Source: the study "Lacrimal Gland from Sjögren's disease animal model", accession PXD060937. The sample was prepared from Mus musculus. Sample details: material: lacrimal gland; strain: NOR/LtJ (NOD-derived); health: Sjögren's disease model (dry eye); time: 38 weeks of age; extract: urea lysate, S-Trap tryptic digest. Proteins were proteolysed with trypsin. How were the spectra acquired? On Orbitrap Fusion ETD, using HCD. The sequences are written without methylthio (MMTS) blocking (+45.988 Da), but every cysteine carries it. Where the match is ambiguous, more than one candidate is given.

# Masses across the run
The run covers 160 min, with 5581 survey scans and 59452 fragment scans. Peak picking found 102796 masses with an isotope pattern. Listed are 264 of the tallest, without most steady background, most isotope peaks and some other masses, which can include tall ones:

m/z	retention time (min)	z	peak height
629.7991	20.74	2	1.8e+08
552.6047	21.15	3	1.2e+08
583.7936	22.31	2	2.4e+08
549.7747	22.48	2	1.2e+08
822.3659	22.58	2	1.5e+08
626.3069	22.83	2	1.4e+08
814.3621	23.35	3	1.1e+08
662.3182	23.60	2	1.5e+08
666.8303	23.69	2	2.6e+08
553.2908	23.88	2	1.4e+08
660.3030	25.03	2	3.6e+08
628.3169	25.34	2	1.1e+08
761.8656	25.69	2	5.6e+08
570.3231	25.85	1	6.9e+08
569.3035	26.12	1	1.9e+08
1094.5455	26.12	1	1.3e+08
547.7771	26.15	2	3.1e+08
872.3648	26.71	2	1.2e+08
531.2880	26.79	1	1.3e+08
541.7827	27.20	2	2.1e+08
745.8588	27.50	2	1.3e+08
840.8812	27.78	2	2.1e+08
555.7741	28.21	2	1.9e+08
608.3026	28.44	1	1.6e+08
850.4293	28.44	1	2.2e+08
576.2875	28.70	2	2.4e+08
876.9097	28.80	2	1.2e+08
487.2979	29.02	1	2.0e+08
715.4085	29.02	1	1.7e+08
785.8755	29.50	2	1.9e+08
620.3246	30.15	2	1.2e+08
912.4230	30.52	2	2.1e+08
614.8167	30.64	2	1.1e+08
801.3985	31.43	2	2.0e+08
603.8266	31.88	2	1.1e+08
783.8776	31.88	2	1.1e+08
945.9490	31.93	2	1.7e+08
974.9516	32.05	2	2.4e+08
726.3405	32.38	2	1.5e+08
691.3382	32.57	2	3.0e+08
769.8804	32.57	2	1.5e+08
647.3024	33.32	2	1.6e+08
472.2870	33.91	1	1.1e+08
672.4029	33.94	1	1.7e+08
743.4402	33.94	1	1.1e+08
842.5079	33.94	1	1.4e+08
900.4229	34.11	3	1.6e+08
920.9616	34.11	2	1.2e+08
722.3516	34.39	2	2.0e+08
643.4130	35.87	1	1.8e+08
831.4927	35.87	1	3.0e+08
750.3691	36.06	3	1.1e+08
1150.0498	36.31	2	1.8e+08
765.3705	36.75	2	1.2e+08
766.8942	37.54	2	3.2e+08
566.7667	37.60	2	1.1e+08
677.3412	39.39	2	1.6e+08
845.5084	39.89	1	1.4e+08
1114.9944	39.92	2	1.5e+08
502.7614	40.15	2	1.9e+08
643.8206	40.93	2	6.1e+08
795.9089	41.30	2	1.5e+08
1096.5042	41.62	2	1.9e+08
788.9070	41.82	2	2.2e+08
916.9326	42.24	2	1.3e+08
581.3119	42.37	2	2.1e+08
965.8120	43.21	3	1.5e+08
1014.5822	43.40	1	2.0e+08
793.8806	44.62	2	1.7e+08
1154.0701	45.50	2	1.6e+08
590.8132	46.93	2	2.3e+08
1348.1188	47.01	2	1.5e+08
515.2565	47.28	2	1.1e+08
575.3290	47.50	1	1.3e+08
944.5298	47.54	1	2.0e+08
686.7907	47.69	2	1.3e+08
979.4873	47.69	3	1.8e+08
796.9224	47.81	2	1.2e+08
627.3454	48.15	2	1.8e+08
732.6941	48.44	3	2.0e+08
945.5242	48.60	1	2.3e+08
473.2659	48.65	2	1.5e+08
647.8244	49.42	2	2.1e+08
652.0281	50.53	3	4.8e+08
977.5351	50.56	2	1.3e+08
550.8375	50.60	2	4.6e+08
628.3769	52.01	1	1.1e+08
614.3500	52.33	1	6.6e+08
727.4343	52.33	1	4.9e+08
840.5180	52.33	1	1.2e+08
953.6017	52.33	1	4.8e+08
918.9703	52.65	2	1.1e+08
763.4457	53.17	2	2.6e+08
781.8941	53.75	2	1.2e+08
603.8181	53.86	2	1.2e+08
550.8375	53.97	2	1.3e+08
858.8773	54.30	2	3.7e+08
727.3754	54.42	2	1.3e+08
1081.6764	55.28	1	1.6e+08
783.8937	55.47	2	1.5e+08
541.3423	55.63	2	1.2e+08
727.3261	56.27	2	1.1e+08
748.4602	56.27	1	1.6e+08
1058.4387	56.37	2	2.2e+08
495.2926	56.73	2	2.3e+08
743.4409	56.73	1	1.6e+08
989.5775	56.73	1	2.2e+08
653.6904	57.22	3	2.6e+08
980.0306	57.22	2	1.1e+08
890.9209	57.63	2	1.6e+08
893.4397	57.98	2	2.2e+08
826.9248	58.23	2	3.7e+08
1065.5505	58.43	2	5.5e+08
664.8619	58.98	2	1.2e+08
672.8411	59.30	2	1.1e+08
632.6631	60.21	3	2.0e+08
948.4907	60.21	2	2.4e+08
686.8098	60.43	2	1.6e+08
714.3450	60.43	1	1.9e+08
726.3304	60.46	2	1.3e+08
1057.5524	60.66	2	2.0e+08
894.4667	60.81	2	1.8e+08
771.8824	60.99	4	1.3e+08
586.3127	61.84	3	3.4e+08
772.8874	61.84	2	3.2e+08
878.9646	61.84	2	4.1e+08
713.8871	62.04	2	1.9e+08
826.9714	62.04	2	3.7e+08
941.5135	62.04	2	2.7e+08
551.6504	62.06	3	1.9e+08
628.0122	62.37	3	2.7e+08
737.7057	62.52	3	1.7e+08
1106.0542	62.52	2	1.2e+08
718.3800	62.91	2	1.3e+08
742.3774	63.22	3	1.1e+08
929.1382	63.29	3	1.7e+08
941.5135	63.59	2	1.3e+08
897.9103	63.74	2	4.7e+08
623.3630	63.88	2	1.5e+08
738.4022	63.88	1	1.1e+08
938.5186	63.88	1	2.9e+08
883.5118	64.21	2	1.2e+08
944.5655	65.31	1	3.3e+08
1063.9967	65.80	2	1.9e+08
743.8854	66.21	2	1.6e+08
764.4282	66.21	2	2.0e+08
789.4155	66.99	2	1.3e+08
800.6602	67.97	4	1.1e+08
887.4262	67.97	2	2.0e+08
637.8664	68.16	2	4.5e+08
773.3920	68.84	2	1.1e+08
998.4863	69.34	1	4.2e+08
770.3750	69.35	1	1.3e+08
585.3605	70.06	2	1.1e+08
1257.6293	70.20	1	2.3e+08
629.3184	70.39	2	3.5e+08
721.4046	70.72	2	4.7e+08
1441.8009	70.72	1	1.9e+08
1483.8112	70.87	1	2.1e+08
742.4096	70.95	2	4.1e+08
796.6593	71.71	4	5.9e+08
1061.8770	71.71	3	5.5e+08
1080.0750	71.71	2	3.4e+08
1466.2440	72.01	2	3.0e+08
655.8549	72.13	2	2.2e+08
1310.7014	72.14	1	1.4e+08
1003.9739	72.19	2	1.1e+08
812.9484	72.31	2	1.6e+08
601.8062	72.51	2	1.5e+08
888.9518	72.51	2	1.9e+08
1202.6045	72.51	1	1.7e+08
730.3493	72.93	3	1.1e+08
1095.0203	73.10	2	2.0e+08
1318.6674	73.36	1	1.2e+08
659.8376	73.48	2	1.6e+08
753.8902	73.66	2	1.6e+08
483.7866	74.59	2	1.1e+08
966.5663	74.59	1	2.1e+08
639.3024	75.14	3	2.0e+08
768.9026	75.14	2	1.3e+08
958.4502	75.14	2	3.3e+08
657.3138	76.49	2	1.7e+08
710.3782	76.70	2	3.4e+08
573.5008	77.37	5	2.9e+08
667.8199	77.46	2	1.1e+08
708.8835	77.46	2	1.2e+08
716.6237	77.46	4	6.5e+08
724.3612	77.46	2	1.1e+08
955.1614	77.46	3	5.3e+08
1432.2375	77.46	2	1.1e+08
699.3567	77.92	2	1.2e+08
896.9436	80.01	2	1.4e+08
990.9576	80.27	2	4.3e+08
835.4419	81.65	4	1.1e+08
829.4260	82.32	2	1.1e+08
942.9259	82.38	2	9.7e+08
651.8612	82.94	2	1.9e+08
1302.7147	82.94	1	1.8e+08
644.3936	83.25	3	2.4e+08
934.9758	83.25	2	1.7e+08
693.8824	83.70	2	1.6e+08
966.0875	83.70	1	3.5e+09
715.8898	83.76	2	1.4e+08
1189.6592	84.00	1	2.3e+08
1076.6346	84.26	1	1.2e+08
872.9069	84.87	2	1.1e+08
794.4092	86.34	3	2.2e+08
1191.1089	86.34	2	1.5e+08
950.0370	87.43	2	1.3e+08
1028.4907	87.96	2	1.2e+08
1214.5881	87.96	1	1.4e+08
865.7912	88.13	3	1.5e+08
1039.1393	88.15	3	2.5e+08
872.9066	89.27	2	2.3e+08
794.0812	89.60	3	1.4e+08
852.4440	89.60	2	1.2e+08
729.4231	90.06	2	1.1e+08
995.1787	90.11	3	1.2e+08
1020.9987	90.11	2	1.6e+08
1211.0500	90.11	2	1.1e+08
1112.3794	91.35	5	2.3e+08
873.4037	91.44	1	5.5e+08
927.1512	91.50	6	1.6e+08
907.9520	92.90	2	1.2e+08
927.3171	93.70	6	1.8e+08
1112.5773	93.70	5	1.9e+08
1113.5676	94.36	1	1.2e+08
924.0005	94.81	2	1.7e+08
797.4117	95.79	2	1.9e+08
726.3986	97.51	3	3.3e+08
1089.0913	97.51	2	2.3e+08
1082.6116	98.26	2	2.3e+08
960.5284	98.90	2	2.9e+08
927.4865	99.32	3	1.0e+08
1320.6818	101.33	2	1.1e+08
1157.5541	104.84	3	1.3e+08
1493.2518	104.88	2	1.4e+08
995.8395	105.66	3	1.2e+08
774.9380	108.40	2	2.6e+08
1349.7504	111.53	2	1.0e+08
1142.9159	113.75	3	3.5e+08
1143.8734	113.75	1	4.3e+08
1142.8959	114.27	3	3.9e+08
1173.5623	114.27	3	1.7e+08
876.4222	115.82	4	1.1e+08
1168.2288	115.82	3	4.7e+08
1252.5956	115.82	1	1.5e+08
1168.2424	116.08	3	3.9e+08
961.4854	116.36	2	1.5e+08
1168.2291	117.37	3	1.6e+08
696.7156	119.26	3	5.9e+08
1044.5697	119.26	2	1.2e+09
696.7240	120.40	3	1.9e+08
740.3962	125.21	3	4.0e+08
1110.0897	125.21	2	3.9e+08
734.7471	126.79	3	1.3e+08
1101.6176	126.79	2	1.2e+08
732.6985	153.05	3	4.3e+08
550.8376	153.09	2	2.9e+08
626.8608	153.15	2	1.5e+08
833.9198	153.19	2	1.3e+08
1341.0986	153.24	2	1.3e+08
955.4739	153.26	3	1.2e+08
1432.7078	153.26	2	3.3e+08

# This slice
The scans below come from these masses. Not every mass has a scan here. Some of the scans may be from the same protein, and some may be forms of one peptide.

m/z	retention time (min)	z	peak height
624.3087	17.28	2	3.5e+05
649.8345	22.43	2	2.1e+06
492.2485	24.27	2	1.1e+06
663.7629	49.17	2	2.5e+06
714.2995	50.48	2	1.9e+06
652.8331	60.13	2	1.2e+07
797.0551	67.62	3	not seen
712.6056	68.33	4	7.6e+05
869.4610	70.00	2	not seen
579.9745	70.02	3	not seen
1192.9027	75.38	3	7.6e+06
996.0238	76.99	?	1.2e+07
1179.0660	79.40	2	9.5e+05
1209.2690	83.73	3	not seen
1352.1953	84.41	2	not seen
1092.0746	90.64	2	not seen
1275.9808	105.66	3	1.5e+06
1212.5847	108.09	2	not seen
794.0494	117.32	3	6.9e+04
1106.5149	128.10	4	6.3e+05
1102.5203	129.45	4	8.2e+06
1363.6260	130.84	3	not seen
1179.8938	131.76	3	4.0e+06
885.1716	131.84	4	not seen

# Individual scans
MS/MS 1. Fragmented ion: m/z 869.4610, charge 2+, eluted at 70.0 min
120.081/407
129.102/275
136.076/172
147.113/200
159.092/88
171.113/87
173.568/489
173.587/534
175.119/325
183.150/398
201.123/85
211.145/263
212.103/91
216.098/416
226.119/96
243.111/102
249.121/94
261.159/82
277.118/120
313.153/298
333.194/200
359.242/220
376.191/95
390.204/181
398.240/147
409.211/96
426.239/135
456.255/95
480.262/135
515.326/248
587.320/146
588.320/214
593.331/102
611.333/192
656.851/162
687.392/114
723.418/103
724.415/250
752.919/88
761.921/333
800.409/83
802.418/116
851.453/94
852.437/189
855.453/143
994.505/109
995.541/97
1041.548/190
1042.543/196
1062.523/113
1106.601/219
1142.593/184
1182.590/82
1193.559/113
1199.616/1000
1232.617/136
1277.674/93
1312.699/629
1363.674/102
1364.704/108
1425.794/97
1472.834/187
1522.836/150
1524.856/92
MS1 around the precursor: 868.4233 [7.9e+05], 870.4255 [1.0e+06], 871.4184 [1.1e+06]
Match: TNPILGTWMLHDAIR
Est. probability: 75%
Alternatives: something unlisted [25%]
Peak annotations:
159.09	imm. W
171.11	internal LG
175.12	y(1)
183.15	internal PI-CO
211.15	internal PI
216.10	b(2)
313.15	b(3)
359.24	y(3)
409.21	b(4)-NH3
426.24	b(4)
456.26	y(4)-H2O
593.33	y(5)-H2O
611.33	y(5)
656.85	y(11)²⁺
724.42	y(6)
752.92	y(13)-H2O²⁺
761.92	y(13)²⁺
855.45	y(7)
1041.55	y(8)
1042.54	y(8) M+1
1142.59	y(9)
1182.59	y(10)-NH3
1199.62	y(10)
1312.70	y(11)
1425.79	y(12)
1522.84	y(13)

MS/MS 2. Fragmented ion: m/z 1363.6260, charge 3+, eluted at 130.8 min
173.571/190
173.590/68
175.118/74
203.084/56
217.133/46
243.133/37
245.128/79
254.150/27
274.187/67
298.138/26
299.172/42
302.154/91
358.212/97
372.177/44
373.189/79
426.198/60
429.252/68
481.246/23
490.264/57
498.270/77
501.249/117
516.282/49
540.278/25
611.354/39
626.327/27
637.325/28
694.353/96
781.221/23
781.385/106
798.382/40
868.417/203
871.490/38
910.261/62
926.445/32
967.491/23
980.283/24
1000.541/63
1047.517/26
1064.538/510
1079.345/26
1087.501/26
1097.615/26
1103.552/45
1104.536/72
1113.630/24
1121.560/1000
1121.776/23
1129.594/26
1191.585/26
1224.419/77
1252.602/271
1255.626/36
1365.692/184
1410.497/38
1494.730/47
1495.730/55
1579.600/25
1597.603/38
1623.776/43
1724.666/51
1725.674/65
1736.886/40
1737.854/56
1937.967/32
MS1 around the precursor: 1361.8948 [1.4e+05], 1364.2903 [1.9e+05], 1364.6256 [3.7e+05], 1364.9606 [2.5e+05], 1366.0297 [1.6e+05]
Match: AMVAQPAEQCCGESVQPFLASILEELMGPVSSGFSEVR
Est. probability: 99%
Alternatives: none
Source protein: Protein Niban 1 (Niban1, Q3UW53)
Peak annotations:
175.12	y(1)
203.08	b(2)
217.13	internal PF-CO
243.13	internal LE
245.13	internal PF
254.15	internal GPV
274.19	y(2)
298.14	internal PAE
299.17	internal VAQ
302.15	b(3)
358.21	internal PFL
372.18	internal LEE
373.19	b(4)
426.20	y(8)-NH3²⁺
429.25	internal PFLA
490.26	y(4)
501.25	b(5)
516.28	internal PFLAS
637.33	y(5)
694.35	y(6)
781.39	y(7)
798.38	b(8)
868.42	y(8)
926.45	b(9)
967.49	y(9)
1047.52	y(10)-NH3
1064.54	y(10)
1103.55	y(11)-H2O
1104.54	y(11)-NH3
1121.56	y(11)
1224.42	b(11)
1252.60	y(12)
1365.69	y(13)
1410.50	b(13)
1494.73	y(14)
1495.73	y(14) M+1
1579.60	b(15)-NH3
1623.78	y(15)
1724.67	b(16)
1725.67	b(16) M+1
1736.89	y(16)

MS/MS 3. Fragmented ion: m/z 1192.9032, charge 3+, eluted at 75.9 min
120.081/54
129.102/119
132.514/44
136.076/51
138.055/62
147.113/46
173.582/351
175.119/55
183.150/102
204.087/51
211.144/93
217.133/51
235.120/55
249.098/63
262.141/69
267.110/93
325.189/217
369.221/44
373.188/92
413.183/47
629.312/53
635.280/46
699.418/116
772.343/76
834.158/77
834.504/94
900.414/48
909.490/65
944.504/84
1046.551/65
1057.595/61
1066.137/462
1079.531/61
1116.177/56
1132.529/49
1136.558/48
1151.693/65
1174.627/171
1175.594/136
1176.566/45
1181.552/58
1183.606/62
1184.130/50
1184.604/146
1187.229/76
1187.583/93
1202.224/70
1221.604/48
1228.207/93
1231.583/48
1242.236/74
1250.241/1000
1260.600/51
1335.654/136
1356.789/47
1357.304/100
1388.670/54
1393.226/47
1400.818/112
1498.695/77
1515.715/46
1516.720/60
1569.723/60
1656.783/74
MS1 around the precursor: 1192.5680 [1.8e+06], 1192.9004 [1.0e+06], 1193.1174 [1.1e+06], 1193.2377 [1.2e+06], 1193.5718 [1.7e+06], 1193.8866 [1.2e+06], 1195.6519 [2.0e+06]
Match: KLEMSELLLQQFSSQSSAAGGNEQLQHAMEER
Est. probability: 90%
Alternatives: none
Source protein: Golgin subfamily A member 2 (Golga2, Q921M4)
Peak annotations:
120.08	imm. F
175.12	y(1)
635.28	y(5)
772.34	y(6)
900.41	y(7)
944.50	b(8)
1057.60	b(9)
1187.23	precursor-NH3³⁺
1498.70	y(13)
1569.72	y(14)

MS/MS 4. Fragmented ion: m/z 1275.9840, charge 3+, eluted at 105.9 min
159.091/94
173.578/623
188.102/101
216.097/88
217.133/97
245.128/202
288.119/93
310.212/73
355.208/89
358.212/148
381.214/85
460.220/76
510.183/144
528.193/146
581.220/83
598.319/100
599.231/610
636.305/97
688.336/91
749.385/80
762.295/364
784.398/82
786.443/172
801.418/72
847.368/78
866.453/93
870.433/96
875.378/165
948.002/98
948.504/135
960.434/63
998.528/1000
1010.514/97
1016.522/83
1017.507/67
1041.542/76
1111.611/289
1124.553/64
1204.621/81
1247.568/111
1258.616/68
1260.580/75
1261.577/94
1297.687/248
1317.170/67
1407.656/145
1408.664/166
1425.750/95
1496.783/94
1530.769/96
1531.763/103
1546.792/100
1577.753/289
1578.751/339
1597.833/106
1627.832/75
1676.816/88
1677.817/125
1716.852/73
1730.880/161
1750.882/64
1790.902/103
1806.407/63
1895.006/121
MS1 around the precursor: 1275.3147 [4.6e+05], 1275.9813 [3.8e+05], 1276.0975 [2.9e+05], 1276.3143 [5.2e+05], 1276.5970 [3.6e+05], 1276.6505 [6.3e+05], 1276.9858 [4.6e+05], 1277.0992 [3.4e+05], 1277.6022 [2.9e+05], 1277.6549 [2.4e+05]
Match: NTPFLYDLVMTHALEWPSLTAQWLPDVTRPEGK
Est. probability: 90%
Alternatives: none
Source protein: Histone-binding protein RBBP4 (Rbbp4, Q60972)
Peak annotations:
159.09	imm. W
188.10	a(2)
216.10	b(2)
355.21	internal TRP
358.21	internal PFL
460.22	b(4)
598.32	internal PSLTAQ
636.31	internal PFLYD
749.39	internal PFLYDL
786.44	y(7)
948.00	y(17)²⁺
948.50	y(17)²⁺ M+1
998.53	y(9)
1111.61	y(10)
1297.69	y(11)
1425.75	y(12)
1496.78	y(13)
1597.83	y(14)
1895.01	y(17)

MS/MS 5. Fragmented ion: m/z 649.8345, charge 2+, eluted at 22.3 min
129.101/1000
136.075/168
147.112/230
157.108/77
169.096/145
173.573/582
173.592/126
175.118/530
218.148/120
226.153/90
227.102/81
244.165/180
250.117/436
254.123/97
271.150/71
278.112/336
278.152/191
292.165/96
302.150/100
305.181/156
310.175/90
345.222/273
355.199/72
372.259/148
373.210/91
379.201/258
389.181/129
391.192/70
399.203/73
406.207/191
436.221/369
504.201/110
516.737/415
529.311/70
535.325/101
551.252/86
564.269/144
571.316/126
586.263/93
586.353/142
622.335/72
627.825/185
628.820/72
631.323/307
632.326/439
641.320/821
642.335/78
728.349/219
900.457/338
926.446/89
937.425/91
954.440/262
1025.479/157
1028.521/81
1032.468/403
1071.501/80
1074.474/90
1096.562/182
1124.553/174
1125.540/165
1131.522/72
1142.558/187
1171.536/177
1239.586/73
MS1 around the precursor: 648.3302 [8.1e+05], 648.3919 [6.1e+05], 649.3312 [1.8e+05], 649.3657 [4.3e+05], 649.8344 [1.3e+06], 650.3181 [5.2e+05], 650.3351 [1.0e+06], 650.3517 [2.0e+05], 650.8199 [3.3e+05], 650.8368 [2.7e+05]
Match: RNQPMTPEAVR
Est. probability: 99%
Alternatives: none
Source protein: Peroxisomal multifunctional enzyme type 2 (Hsd17b4, P51660)
Peak annotations:
157.11	y(1)-H2O
175.12	y(1)
254.12	b(2)-NH3
271.15	b(2)
345.22	y(3)
571.32	y(5)
641.32	precursor-NH3²⁺
728.35	b(6)
900.46	y(8)
926.45	a(8)
954.44	b(8)
1025.48	b(9)
1028.52	y(9)
1124.55	b(10)
1125.54	y(10)-NH3
1142.56	y(10)

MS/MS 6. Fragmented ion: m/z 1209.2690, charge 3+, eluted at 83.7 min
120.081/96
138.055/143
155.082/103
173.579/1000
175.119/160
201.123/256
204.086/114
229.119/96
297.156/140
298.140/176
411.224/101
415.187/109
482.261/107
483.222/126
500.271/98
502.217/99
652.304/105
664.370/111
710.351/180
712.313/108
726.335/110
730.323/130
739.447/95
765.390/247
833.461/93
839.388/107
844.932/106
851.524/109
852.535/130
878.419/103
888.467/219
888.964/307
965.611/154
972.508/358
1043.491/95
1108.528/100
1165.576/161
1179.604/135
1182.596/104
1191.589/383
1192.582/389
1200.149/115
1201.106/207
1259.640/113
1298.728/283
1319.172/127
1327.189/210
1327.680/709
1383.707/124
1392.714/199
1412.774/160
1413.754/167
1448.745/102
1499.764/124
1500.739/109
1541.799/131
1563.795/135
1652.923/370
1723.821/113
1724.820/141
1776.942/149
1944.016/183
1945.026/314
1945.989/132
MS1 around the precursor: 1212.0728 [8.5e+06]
Match: unknown

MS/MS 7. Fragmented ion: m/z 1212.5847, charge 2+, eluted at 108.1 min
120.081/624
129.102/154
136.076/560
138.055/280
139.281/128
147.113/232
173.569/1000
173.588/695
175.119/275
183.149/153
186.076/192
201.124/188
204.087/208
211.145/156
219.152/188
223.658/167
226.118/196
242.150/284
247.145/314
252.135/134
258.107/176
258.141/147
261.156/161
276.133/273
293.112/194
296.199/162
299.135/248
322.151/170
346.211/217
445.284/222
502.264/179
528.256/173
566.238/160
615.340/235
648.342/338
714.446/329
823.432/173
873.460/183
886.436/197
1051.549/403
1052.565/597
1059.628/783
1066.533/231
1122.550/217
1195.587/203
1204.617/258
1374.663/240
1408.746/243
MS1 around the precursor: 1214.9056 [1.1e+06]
Match: FVYEGSADFSCLPTFGVIVAQK
Est. probability: 90%
Alternatives: none
Source protein: Peroxisomal multifunctional enzyme type 2 (Hsd17b4, P51660)
Peak annotations:
120.08	imm. F
129.10	y(1)-H2O
136.08	imm. Y
147.11	y(1)
219.15	a(2)
247.15	b(2)
258.14	y(2)-NH3
346.21	y(3)
445.28	y(4)
714.45	y(7)
1059.63	y(10)
1408.75	y(13)

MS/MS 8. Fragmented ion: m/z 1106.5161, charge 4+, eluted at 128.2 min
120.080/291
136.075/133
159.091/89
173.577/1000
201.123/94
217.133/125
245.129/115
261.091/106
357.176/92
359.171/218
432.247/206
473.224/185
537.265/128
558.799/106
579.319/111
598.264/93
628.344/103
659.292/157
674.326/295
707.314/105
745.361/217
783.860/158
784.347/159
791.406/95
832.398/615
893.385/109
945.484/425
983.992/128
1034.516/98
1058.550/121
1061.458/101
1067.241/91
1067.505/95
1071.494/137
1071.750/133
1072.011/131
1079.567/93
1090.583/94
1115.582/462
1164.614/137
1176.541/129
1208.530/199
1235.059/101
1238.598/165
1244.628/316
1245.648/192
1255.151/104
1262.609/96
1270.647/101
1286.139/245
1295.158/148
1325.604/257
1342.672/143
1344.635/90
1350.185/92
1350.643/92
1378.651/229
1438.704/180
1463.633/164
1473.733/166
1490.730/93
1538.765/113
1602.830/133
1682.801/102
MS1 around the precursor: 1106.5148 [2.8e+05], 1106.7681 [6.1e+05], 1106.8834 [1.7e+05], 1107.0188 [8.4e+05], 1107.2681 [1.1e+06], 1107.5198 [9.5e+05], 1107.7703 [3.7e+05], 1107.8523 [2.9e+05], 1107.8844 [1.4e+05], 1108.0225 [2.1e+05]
Match: AAPFNNWMESAM(ox)EDLQDMFIVHTIEEIEGLISAHDQFK
Est. probability: 40%
Alternatives: AAPFNNWMESAMEDLQDM(ox)FIVHTIEEIEGLISAHDQFK [40%]; AAPFNNWM(ox)ESAMEDLQDMFIVHTIEEIEGLISAHDQFK [5%]
Source protein: Alpha-actinin-4 (Actn4, P57780)
Peak annotations (first sequence):
120.08	imm. F
159.09	imm. W
357.18	internal DLQ
359.17	internal PFN
473.22	internal TIEE
537.27	y(4)
598.26	b(6)-NH3
659.29	internal PFNNW
674.33	y(5)
745.36	y(6)
784.35	b(7)-NH3
832.40	y(7)
945.48	y(8)
983.99	y(17)²⁺
1058.55	y(9)
1061.46	b(9)
1115.58	y(10)
1244.63	y(11)

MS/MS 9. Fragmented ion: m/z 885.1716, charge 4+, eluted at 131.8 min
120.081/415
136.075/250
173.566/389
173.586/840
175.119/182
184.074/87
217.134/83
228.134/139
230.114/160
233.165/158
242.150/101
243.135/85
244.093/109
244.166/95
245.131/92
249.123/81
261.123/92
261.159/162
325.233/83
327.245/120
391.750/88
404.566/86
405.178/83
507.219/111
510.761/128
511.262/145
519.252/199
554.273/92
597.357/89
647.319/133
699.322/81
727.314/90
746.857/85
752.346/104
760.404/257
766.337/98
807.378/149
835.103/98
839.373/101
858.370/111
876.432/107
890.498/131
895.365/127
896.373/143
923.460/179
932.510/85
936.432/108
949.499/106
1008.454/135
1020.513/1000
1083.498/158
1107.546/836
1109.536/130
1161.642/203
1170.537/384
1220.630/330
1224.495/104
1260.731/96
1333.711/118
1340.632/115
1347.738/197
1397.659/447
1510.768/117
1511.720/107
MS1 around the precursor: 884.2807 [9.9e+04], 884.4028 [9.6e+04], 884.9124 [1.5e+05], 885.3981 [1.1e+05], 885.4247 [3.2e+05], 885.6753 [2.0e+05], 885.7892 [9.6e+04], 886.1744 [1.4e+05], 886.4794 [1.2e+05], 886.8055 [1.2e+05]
Match: TQNYMQELMENAVFTFEQLLSPYLQGEASR
Est. probability: 90%
Alternatives: none
Source protein: Protein Niban 1 (Niban1, Q3UW53)
Peak annotations:
120.08	imm. F
136.08	imm. Y
175.12	y(1)
230.11	b(2)
242.15	internal QL
243.14	internal EL
244.09	internal EN
245.13	internal LM
249.12	internal FT
261.12	internal PY
405.18	internal FEQ
507.22	b(4)
510.76	y(9)²⁺
511.26	y(9)²⁺ M+1
519.25	y(5)
554.27	y(10)²⁺
647.32	y(6)
760.40	y(7)
895.37	b(7)
896.37	b(7) M+1
923.46	y(8)
1008.45	b(8)
1020.51	y(9)
1107.55	y(10)
1220.63	y(11)
1333.71	y(12)

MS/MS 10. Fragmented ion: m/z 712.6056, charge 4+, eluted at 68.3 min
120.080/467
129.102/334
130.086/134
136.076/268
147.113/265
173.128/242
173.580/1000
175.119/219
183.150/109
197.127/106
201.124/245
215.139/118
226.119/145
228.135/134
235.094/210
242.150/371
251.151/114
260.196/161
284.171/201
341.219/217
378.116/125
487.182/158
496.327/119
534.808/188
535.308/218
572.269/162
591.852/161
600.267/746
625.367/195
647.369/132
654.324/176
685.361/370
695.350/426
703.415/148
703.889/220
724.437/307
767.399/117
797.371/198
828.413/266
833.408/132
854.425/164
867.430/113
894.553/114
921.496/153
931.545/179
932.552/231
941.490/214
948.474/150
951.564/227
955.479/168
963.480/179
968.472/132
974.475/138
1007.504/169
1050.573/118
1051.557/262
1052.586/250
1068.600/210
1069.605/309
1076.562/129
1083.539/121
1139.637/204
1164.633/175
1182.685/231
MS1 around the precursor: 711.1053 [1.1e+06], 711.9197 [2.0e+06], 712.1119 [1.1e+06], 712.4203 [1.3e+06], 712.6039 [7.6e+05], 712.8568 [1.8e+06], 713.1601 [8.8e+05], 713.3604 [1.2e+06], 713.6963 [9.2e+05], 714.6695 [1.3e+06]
Match: ICDFSNASKPQTIQESTGGIVEVLHK
Est. probability: 90%
Alternatives: none
Source protein: Peroxisomal multifunctional enzyme type 2 (Hsd17b4, P51660)
Peak annotations:
120.08	imm. F
129.10	y(1)-H2O
130.09	y(1)-NH3
147.11	y(1)
228.14	internal GGI
235.09	a(2)
242.15	y(6)³⁺
284.17	y(2)
378.12	b(3)
496.33	y(4)
625.37	y(5)
724.44	y(6)
894.55	y(8)
951.56	y(9)
1052.59	y(20)-H2O²⁺
1139.64	y(11)

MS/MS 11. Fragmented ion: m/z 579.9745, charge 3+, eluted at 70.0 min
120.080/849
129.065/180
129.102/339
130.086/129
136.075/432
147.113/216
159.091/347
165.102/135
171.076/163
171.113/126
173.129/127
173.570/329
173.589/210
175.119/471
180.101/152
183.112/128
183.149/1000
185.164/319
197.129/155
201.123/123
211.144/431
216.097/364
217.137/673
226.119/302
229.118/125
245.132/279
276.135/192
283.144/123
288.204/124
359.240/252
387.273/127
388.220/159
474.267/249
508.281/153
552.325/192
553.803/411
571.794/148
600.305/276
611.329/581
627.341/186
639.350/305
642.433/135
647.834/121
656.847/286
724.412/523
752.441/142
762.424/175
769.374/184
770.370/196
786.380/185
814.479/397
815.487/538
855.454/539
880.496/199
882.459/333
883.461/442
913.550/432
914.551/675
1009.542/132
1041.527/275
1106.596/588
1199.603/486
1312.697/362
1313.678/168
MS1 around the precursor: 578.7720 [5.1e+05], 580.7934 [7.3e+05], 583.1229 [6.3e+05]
Match: TNPILGTWMLHDAIR
Est. probability: 75%
Alternatives: something unlisted [25%]
Peak annotations:
159.09	imm. W
175.12	y(1)
216.10	b(2)
288.20	y(2)
359.24	y(3)
474.27	y(4)
508.28	y(13)³⁺
571.79	y(9)²⁺
600.31	y(10)²⁺
611.33	y(5)
656.85	y(11)²⁺
724.41	y(6)
855.45	y(7)
883.46	b(8)
1041.53	y(8)
1199.60	y(10)
1312.70	y(11)

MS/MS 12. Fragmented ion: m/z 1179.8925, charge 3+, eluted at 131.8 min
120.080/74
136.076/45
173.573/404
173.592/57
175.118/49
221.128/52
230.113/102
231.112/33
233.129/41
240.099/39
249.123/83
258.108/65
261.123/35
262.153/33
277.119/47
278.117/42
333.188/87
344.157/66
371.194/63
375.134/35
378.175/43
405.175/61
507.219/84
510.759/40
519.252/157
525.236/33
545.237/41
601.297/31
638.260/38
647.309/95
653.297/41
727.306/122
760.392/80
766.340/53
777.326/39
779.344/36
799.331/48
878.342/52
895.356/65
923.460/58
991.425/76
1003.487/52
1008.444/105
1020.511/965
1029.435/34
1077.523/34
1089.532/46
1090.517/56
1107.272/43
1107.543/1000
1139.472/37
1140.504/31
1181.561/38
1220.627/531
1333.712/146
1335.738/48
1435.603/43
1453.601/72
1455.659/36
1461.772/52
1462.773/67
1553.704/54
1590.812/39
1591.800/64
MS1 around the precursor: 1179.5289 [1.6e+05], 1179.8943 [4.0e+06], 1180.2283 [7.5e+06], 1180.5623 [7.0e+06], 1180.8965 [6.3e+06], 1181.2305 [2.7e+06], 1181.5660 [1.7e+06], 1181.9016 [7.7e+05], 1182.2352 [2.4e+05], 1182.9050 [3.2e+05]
The same neutral mass as scan 9, at another charge and at about the same time. The peaks in common include that scan's y(6), y(7), y(8), y(9), y(9)²⁺, y(10), y(11) and y(12).
Match: TQNYMQELMENAVFTFEQLLSPYLQGEASR
Est. probability: 99%
Alternatives: none
Source protein: Protein Niban 1 (Niban1, Q3UW53)
Peak annotations:
120.08	imm. F
136.08	imm. Y
175.12	y(1)
221.13	internal FT-CO
230.11	b(2)
231.11	internal FT-H2O
233.13	internal PY-CO
240.10	internal QE-H2O
249.12	internal FT
258.11	internal QE
261.12	internal PY
262.15	y(2)
277.12	internal FE
333.19	y(3)
344.16	b(3)
371.19	internal QEL
375.13	internal MEN
405.18	internal FEQ
507.22	b(4)
510.76	y(9)²⁺
519.25	y(5)
525.24	internal FTFE
638.26	b(5)
647.31	y(6)
760.39	y(7)
878.34	b(7)-NH3
895.36	b(7)
923.46	y(8)
991.43	b(8)-NH3
1003.49	y(9)-NH3
1008.44	b(8)
1020.51	y(9)
1089.53	y(10)-H2O
1090.52	y(10)-NH3
1107.54	y(10)
1220.63	y(11)
1333.71	y(12)
1435.60	b(12)-H2O
1453.60	b(12)
1461.77	y(13)
1462.77	y(13) M+1
1590.81	y(14)

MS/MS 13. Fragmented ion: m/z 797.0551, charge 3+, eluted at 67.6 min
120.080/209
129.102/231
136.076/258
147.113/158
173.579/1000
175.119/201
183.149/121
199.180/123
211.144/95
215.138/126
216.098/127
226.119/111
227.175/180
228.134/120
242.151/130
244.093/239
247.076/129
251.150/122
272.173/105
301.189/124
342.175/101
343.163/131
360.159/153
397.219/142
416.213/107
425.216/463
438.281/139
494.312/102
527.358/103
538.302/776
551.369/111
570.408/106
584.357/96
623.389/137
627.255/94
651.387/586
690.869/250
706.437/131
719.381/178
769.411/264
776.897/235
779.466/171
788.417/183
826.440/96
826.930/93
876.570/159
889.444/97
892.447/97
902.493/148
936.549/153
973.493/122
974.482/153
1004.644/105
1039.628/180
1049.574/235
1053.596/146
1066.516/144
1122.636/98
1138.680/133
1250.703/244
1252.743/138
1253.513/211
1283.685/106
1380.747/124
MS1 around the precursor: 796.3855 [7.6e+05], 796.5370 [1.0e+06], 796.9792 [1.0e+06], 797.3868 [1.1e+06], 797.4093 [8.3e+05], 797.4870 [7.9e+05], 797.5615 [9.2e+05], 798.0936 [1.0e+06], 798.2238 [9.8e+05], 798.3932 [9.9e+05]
Match: GSEGLYMVN(deam)GPPHFTESTVLPR
Est. probability: 90%
Alternatives: none
Source protein: Eukaryotic translation initiation factor 2A (Eif2a, Q8BJW6)
Peak annotations:
120.08	imm. F
136.08	imm. Y
175.12	y(1)
272.17	y(2)
690.87	y(12)²⁺
719.38	y(13)²⁺
776.90	y(14)²⁺
826.44	y(15)²⁺
902.49	y(8)
973.49	y(17)²⁺
1049.57	y(9)
1283.69	y(11)
1380.75	y(12)

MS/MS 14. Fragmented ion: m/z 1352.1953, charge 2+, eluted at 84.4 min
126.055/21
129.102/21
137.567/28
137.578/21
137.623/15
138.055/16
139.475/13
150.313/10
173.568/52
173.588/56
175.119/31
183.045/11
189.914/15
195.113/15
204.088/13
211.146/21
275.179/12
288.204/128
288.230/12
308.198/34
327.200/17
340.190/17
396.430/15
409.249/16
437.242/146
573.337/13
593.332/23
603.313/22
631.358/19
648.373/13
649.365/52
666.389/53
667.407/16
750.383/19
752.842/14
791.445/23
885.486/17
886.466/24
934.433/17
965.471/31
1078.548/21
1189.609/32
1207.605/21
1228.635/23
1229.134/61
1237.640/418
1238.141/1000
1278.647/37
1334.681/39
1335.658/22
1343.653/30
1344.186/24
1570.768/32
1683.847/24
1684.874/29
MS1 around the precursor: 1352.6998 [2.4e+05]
Match: TKPPLEPGTVLYEAELSQFAEDIR
Est. probability: 99%
Alternatives: none
Source protein: Protein Niban 1 (Niban1, Q3UW53)
Peak annotations:
175.12	y(1)
288.20	y(2)
308.20	internal PPL
327.20	b(3)
340.19	internal PLE
437.24	internal PPLE
603.31	y(5)
648.37	b(6)-H2O
649.37	b(6)-NH3
666.39	b(6)
750.38	y(6)
965.47	y(8)
1078.55	y(9)
1189.61	y(10)-H2O
1207.61	y(10)
1228.64	y(22)-H2O²⁺
1229.13	y(22)-NH3²⁺
1237.64	y(22)²⁺
1238.14	y(22)²⁺ M+1
1278.65	y(11)
1570.77	y(13)
1683.85	y(14)

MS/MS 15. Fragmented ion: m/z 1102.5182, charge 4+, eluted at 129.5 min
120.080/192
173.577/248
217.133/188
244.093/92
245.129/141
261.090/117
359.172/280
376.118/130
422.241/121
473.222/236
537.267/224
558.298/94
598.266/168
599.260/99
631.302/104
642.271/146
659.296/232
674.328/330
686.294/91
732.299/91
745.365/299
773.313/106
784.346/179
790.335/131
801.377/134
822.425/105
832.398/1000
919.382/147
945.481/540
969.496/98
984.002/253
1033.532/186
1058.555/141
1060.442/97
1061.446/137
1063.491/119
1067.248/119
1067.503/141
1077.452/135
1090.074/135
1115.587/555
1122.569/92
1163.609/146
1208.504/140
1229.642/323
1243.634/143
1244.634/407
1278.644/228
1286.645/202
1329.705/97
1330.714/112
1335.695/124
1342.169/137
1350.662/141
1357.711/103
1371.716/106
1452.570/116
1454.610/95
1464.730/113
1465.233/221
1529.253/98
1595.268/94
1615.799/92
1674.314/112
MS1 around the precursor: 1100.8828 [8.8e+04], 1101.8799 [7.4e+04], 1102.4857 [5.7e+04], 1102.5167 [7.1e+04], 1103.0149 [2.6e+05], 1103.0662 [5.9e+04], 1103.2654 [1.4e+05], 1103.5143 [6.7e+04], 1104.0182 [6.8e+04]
Match: AAPFNNWMESAMEDLQDMFIVHTIEEIEGLISAHDQFK
Est. probability: 99%
Alternatives: none
Source protein: Alpha-actinin-4 (Actn4, P57780)
Peak annotations:
120.08	imm. F
217.13	internal PF-CO
244.09	internal QD
245.13	internal PF
261.09	internal ME
359.17	internal PFN
376.12	internal MED
422.24	y(3)
473.22	internal TIEE
537.27	y(4)
558.30	y(10)²⁺
598.27	b(6)-NH3
659.30	internal PFNNW
674.33	y(5)
745.37	y(6)
784.35	b(7)-NH3
790.34	internal PFNNWM
801.38	b(7)
832.40	y(7)
945.48	y(8)
984.00	y(17)²⁺
1033.53	y(18)²⁺
1058.56	y(9)
1061.45	b(9)
1090.07	y(19)²⁺
1115.59	y(10)
1163.61	y(20)²⁺
1244.63	y(11)
1286.65	y(22)²⁺
1342.17	y(23)-NH3²⁺
1350.66	y(23)²⁺
1357.71	y(12)
1464.73	y(25)²⁺
1465.23	y(25)²⁺ M+1
1529.25	y(26)²⁺
1615.80	y(14)

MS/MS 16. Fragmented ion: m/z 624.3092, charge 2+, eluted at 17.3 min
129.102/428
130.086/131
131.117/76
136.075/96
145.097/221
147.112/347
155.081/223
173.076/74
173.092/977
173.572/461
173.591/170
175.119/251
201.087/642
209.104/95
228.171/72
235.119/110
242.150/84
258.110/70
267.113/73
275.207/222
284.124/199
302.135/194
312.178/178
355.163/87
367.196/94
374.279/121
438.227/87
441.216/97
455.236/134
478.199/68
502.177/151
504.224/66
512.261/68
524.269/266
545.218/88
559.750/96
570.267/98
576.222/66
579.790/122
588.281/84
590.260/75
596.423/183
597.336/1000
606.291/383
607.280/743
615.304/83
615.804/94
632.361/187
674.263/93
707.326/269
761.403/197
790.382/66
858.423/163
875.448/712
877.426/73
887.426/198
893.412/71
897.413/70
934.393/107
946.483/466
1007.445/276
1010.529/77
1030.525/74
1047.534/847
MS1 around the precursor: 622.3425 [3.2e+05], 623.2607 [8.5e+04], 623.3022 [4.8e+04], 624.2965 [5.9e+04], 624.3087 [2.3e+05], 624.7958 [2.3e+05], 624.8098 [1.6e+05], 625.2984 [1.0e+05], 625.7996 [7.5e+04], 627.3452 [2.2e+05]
Match: AETANEEEVKK
Est. probability: 99%
Alternatives: none
Source protein: ATP-binding cassette sub-family E member 1 (Abce1, P61222)
Peak annotations:
129.10	y(1)-H2O
130.09	y(1)-NH3
147.11	y(1)
173.09	a(2)
201.09	b(2)
228.17	internal VK
275.21	y(2)
284.12	b(3)-H2O
302.14	b(3)
355.16	b(4)-H2O
374.28	y(3)
438.23	y(7)²⁺
502.18	internal NEEE
524.27	y(9)²⁺
579.79	y(10)-H2O²⁺
615.30	precursor-H2O²⁺
615.80	precursor-H2O²⁺ M+1
632.36	y(5)
761.40	y(6)
858.42	y(7)-NH3
875.45	y(7)
946.48	y(8)
1047.53	y(9)

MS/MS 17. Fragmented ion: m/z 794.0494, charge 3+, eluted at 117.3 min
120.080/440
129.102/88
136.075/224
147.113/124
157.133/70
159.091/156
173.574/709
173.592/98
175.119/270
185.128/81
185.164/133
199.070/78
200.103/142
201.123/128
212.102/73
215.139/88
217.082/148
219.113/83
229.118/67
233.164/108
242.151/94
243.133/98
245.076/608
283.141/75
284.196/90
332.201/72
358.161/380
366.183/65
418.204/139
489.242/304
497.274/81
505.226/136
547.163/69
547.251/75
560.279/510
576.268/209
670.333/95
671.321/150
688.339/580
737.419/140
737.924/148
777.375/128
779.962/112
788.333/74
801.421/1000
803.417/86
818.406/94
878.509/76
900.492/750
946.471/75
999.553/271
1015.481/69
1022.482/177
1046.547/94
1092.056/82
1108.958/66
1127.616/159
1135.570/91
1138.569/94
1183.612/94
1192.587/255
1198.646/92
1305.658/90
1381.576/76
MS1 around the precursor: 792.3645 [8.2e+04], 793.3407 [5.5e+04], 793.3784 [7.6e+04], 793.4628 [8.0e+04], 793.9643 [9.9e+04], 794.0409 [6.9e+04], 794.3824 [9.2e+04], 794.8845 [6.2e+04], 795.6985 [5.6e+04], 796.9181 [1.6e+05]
Match: DELFALEQSCAQVVLQAANER
Est. probability: 99%
Alternatives: none
Source protein: Fascin (Fscn1, Q61553)
Peak annotations:
120.08	imm. F
157.13	internal AL-CO
175.12	y(1)
185.13	internal AL
200.10	internal AQ
215.14	internal EL-CO
217.08	a(2)
219.11	internal FA
242.15	internal LQ
243.13	internal EL
245.08	b(2)
358.16	b(3)
418.20	y(3)
489.24	y(4)
505.23	b(4)
560.28	y(5)
576.27	b(5)
670.33	y(6)-H2O
688.34	y(6)
801.42	y(7)
900.49	y(8)
999.55	y(9)
1015.48	b(9)-H2O
1127.62	y(10)
1198.65	y(11)
1381.58	b(12)

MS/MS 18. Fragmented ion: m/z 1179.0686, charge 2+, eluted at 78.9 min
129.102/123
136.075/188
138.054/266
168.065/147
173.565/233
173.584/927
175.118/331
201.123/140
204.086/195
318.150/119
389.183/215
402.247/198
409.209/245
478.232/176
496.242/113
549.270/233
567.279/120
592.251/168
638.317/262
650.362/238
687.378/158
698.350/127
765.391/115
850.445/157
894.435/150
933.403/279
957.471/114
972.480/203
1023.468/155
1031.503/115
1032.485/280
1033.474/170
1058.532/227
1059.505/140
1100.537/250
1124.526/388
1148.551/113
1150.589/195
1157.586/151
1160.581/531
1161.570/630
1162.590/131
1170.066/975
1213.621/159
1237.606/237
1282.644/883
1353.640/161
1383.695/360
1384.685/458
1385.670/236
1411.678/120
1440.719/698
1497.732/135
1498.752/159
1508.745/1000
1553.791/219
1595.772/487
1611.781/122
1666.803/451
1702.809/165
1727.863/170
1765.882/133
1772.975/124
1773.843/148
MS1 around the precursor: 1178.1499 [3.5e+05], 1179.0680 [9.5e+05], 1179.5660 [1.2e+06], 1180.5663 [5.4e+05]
Match: QPSLSAACLGPEVTTQYGGLYR
Est. probability: 90%
Alternatives: none
Source protein: Acylamino-acid-releasing enzyme (Apeh, Q8R146)
Peak annotations:
136.08	imm. Y
175.12	y(1)
409.21	b(4)-NH3
496.24	b(5)-NH3
567.28	b(6)-NH3
638.32	b(7)-NH3
957.47	y(8)
1058.53	y(9)
1157.59	y(10)
1170.07	precursor-H2O²⁺
1383.70	y(12)
1440.72	y(13)
1553.79	y(14)
1611.78	b(16)-H2O
1702.81	y(15)
1773.84	y(16)

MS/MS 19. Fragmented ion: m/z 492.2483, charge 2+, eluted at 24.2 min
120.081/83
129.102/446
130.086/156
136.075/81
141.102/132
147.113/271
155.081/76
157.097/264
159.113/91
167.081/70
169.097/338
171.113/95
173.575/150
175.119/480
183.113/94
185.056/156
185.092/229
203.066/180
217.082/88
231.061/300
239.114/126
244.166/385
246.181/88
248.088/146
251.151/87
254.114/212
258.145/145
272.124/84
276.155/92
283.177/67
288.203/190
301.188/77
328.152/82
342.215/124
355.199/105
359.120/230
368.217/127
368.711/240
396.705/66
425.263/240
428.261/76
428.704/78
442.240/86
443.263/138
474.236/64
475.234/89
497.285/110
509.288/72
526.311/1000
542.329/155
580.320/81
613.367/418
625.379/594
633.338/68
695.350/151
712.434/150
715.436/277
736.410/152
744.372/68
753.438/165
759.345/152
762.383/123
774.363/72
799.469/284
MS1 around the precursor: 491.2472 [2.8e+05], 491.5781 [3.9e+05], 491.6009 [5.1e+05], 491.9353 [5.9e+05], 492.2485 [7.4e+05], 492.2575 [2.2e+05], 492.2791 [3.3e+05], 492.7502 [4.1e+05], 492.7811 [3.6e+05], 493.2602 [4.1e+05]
Match: DDQVTHIR
Est. probability: 99%
Alternatives: none
Source protein: Tyrosine-protein phosphatase non-receptor type 6 (Ptpn6, P29351)
Peak annotations:
175.12	y(1)
203.07	a(2)
231.06	b(2)
288.20	y(2)
359.12	b(3)
368.22	y(6)-H2O²⁺
368.71	y(6)-NH3²⁺
425.26	y(3)
509.29	y(4)-NH3
526.31	y(4)
625.38	y(5)
736.41	y(6)-NH3
753.44	y(6)

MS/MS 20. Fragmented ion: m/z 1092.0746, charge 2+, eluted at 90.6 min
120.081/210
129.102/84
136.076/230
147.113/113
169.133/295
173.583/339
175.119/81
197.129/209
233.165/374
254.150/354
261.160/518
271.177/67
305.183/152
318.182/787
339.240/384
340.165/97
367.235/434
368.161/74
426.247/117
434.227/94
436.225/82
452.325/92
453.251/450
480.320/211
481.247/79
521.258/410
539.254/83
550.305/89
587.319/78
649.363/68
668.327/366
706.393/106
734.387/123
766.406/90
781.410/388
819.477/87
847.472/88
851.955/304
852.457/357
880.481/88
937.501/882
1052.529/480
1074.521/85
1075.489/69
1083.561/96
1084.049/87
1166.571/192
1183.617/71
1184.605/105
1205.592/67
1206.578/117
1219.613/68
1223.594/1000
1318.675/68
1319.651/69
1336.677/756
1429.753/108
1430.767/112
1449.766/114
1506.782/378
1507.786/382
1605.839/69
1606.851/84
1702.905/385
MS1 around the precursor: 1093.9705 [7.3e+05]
Match: IFGYPVGIIGNNGVLFSESAK isolated at M+1
Est. probability: 90%
Alternatives: none
Source protein: Methylcrotonoyl-CoA carboxylase beta chain, mitochondrial (Mccc2, Q3ULD5)
Peak annotations:
120.08	imm. F
129.10	y(1)-H2O
136.08	imm. Y
147.11	y(1)
233.17	a(2)
254.15	internal PVG
261.16	b(2)
305.18	y(3)
318.18	b(3)
367.24	internal PVGI
368.16	internal FGY
434.23	y(4)
453.25	a(4)
480.32	internal PVGII
481.25	b(4)
521.26	y(5)
668.33	y(6)
706.39	a(7)
734.39	b(7)
781.41	y(7)
819.48	a(8)
847.47	b(8)
880.48	y(8)
937.50	y(9)
1205.59	y(12)-NH3
1318.68	y(13)-NH3
1430.77	y(14)-H2O

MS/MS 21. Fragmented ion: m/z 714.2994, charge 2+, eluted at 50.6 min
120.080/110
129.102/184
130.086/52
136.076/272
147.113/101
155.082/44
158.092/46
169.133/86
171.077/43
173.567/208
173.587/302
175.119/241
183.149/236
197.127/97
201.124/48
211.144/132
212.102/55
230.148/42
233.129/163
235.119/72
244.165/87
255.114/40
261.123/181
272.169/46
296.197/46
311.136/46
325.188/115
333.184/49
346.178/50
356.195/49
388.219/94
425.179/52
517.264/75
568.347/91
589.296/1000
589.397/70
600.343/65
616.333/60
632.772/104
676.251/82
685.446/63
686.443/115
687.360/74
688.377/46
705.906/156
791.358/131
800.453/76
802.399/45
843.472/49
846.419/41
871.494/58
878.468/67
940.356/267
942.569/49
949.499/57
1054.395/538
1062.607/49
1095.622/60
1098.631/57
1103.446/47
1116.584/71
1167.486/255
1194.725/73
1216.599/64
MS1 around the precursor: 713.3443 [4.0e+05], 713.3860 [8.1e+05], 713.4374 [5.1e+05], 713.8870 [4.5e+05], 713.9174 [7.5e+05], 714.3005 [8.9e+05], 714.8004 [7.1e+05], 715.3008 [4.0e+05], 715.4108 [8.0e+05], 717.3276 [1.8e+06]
Match: YPLNCSDPTSER
Est. probability: 99%
Alternatives: none
Source protein: Tyrosine-protein phosphatase non-receptor type 6 (Ptpn6, P29351)
Peak annotations:
136.08	imm. Y
158.09	y(1)-NH3
175.12	y(1)
183.15	internal PL-CO
211.14	internal PL
233.13	a(2)
261.12	b(2)
325.19	internal PLN
356.20	b(3)-H2O
589.30	y(5)
632.77	y(11)²⁺
676.25	internal PLNCSD
791.36	y(7)
940.36	y(8)
1054.40	y(9)
1167.49	y(10)

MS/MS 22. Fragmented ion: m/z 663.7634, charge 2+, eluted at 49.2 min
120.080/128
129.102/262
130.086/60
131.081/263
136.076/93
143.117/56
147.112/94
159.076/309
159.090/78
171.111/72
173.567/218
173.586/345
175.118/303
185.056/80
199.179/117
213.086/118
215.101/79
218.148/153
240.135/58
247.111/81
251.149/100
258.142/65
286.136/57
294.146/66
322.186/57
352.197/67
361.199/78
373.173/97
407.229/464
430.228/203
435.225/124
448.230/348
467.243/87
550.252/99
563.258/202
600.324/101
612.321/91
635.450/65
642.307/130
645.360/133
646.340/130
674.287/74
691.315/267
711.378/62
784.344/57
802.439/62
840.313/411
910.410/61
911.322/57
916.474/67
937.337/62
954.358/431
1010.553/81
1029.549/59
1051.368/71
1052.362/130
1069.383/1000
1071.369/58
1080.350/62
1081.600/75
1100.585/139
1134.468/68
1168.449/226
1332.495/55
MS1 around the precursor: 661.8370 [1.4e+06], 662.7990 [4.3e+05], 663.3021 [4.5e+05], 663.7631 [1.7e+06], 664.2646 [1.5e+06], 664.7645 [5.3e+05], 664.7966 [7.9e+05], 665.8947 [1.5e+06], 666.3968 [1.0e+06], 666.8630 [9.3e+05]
Match: SAVDNCQDSWR
Est. probability: 99%
Alternatives: none
Source protein: 6-phosphogluconate dehydrogenase, decarboxylating (Pgd, Q9DCD0)
Peak annotations:
131.08	a(2)
143.12	internal AV-CO
159.08	b(2)
159.09	imm. W
171.11	internal AV
175.12	y(1)
215.10	internal VD
240.14	b(3)-H2O
258.14	b(3)
361.20	y(2)
373.17	b(4)
448.23	y(3)
563.26	y(4)
674.29	y(5)-NH3
691.32	y(5)
840.31	y(6)
937.34	y(7)-NH3
954.36	y(7)
1051.37	y(8)-H2O
1052.36	y(8)-NH3
1069.38	y(8)
1168.45	y(9)

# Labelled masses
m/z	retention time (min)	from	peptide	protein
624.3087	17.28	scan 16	AETANEEEVKK	Abce1
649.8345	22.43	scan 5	RNQPMTPEAVR	Hsd17b4
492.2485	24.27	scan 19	DDQVTHIR	Ptpn6
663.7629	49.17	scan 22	SAVDNCQDSWR	Pgd
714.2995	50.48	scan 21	YPLNCSDPTSER	Ptpn6
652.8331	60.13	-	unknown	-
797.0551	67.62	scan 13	GSEGLYMVN(deam)GPPHFTESTVLPR	Eif2a
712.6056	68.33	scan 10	ICDFSNASKPQTIQESTGGIVEVLHK	Hsd17b4
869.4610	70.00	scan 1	TNPILGTWMLHDAIR (uncertain)	-
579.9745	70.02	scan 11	TNPILGTWMLHDAIR (uncertain)	-
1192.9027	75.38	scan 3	KLEMSELLLQQFSSQSSAAGGNEQLQHAMEER	Golga2
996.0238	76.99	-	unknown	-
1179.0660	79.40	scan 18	QPSLSAACLGPEVTTQYGGLYR	Apeh
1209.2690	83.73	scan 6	unknown	-
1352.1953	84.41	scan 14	TKPPLEPGTVLYEAELSQFAEDIR	Niban1
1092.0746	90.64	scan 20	IFGYPVGIIGNNGVLFSESAK isolated at M+1	Mccc2
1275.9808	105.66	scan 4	NTPFLYDLVMTHALEWPSLTAQWLPDVTRPEGK	Rbbp4
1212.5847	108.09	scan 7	FVYEGSADFSCLPTFGVIVAQK	Hsd17b4
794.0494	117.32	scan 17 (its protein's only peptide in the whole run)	DELFALEQSCAQVVLQAANER	Fscn1 (rests on one peptide)
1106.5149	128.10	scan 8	AAPFNNWMESAM(ox)EDLQDMFIVHTIEEIEGLISAHDQFK (site uncertain)	Actn4
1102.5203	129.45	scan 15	AAPFNNWMESAMEDLQDMFIVHTIEEIEGLISAHDQFK	Actn4
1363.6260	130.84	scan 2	AMVAQPAEQCCGESVQPFLASILEELMGPVSSGFSEVR	Niban1
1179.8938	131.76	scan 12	TQNYMQELMENAVFTFEQLLSPYLQGEASR	Niban1
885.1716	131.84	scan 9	TQNYMQELMENAVFTFEQLLSPYLQGEASR	Niban1

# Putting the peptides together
- Scans 2, 9, 12 and 14: 3 peptides of Protein Niban 1 (Niban1, Q3UW53). These scans cover residues 61-84, 328-365 and 438-467 of its 926 residues.
- Scans 5, 7 and 10: 3 peptides of Peroxisomal multifunctional enzyme type 2 (Hsd17b4, P51660). These scans cover residues 260-270, 276-301 and 362-383 of its 735 residues.
- Scans 19 and 21: 2 peptides of Tyrosine-protein phosphatase non-receptor type 6 (Ptpn6, P29351). These scans cover residues 46-53 and 98-109 of its 595 residues.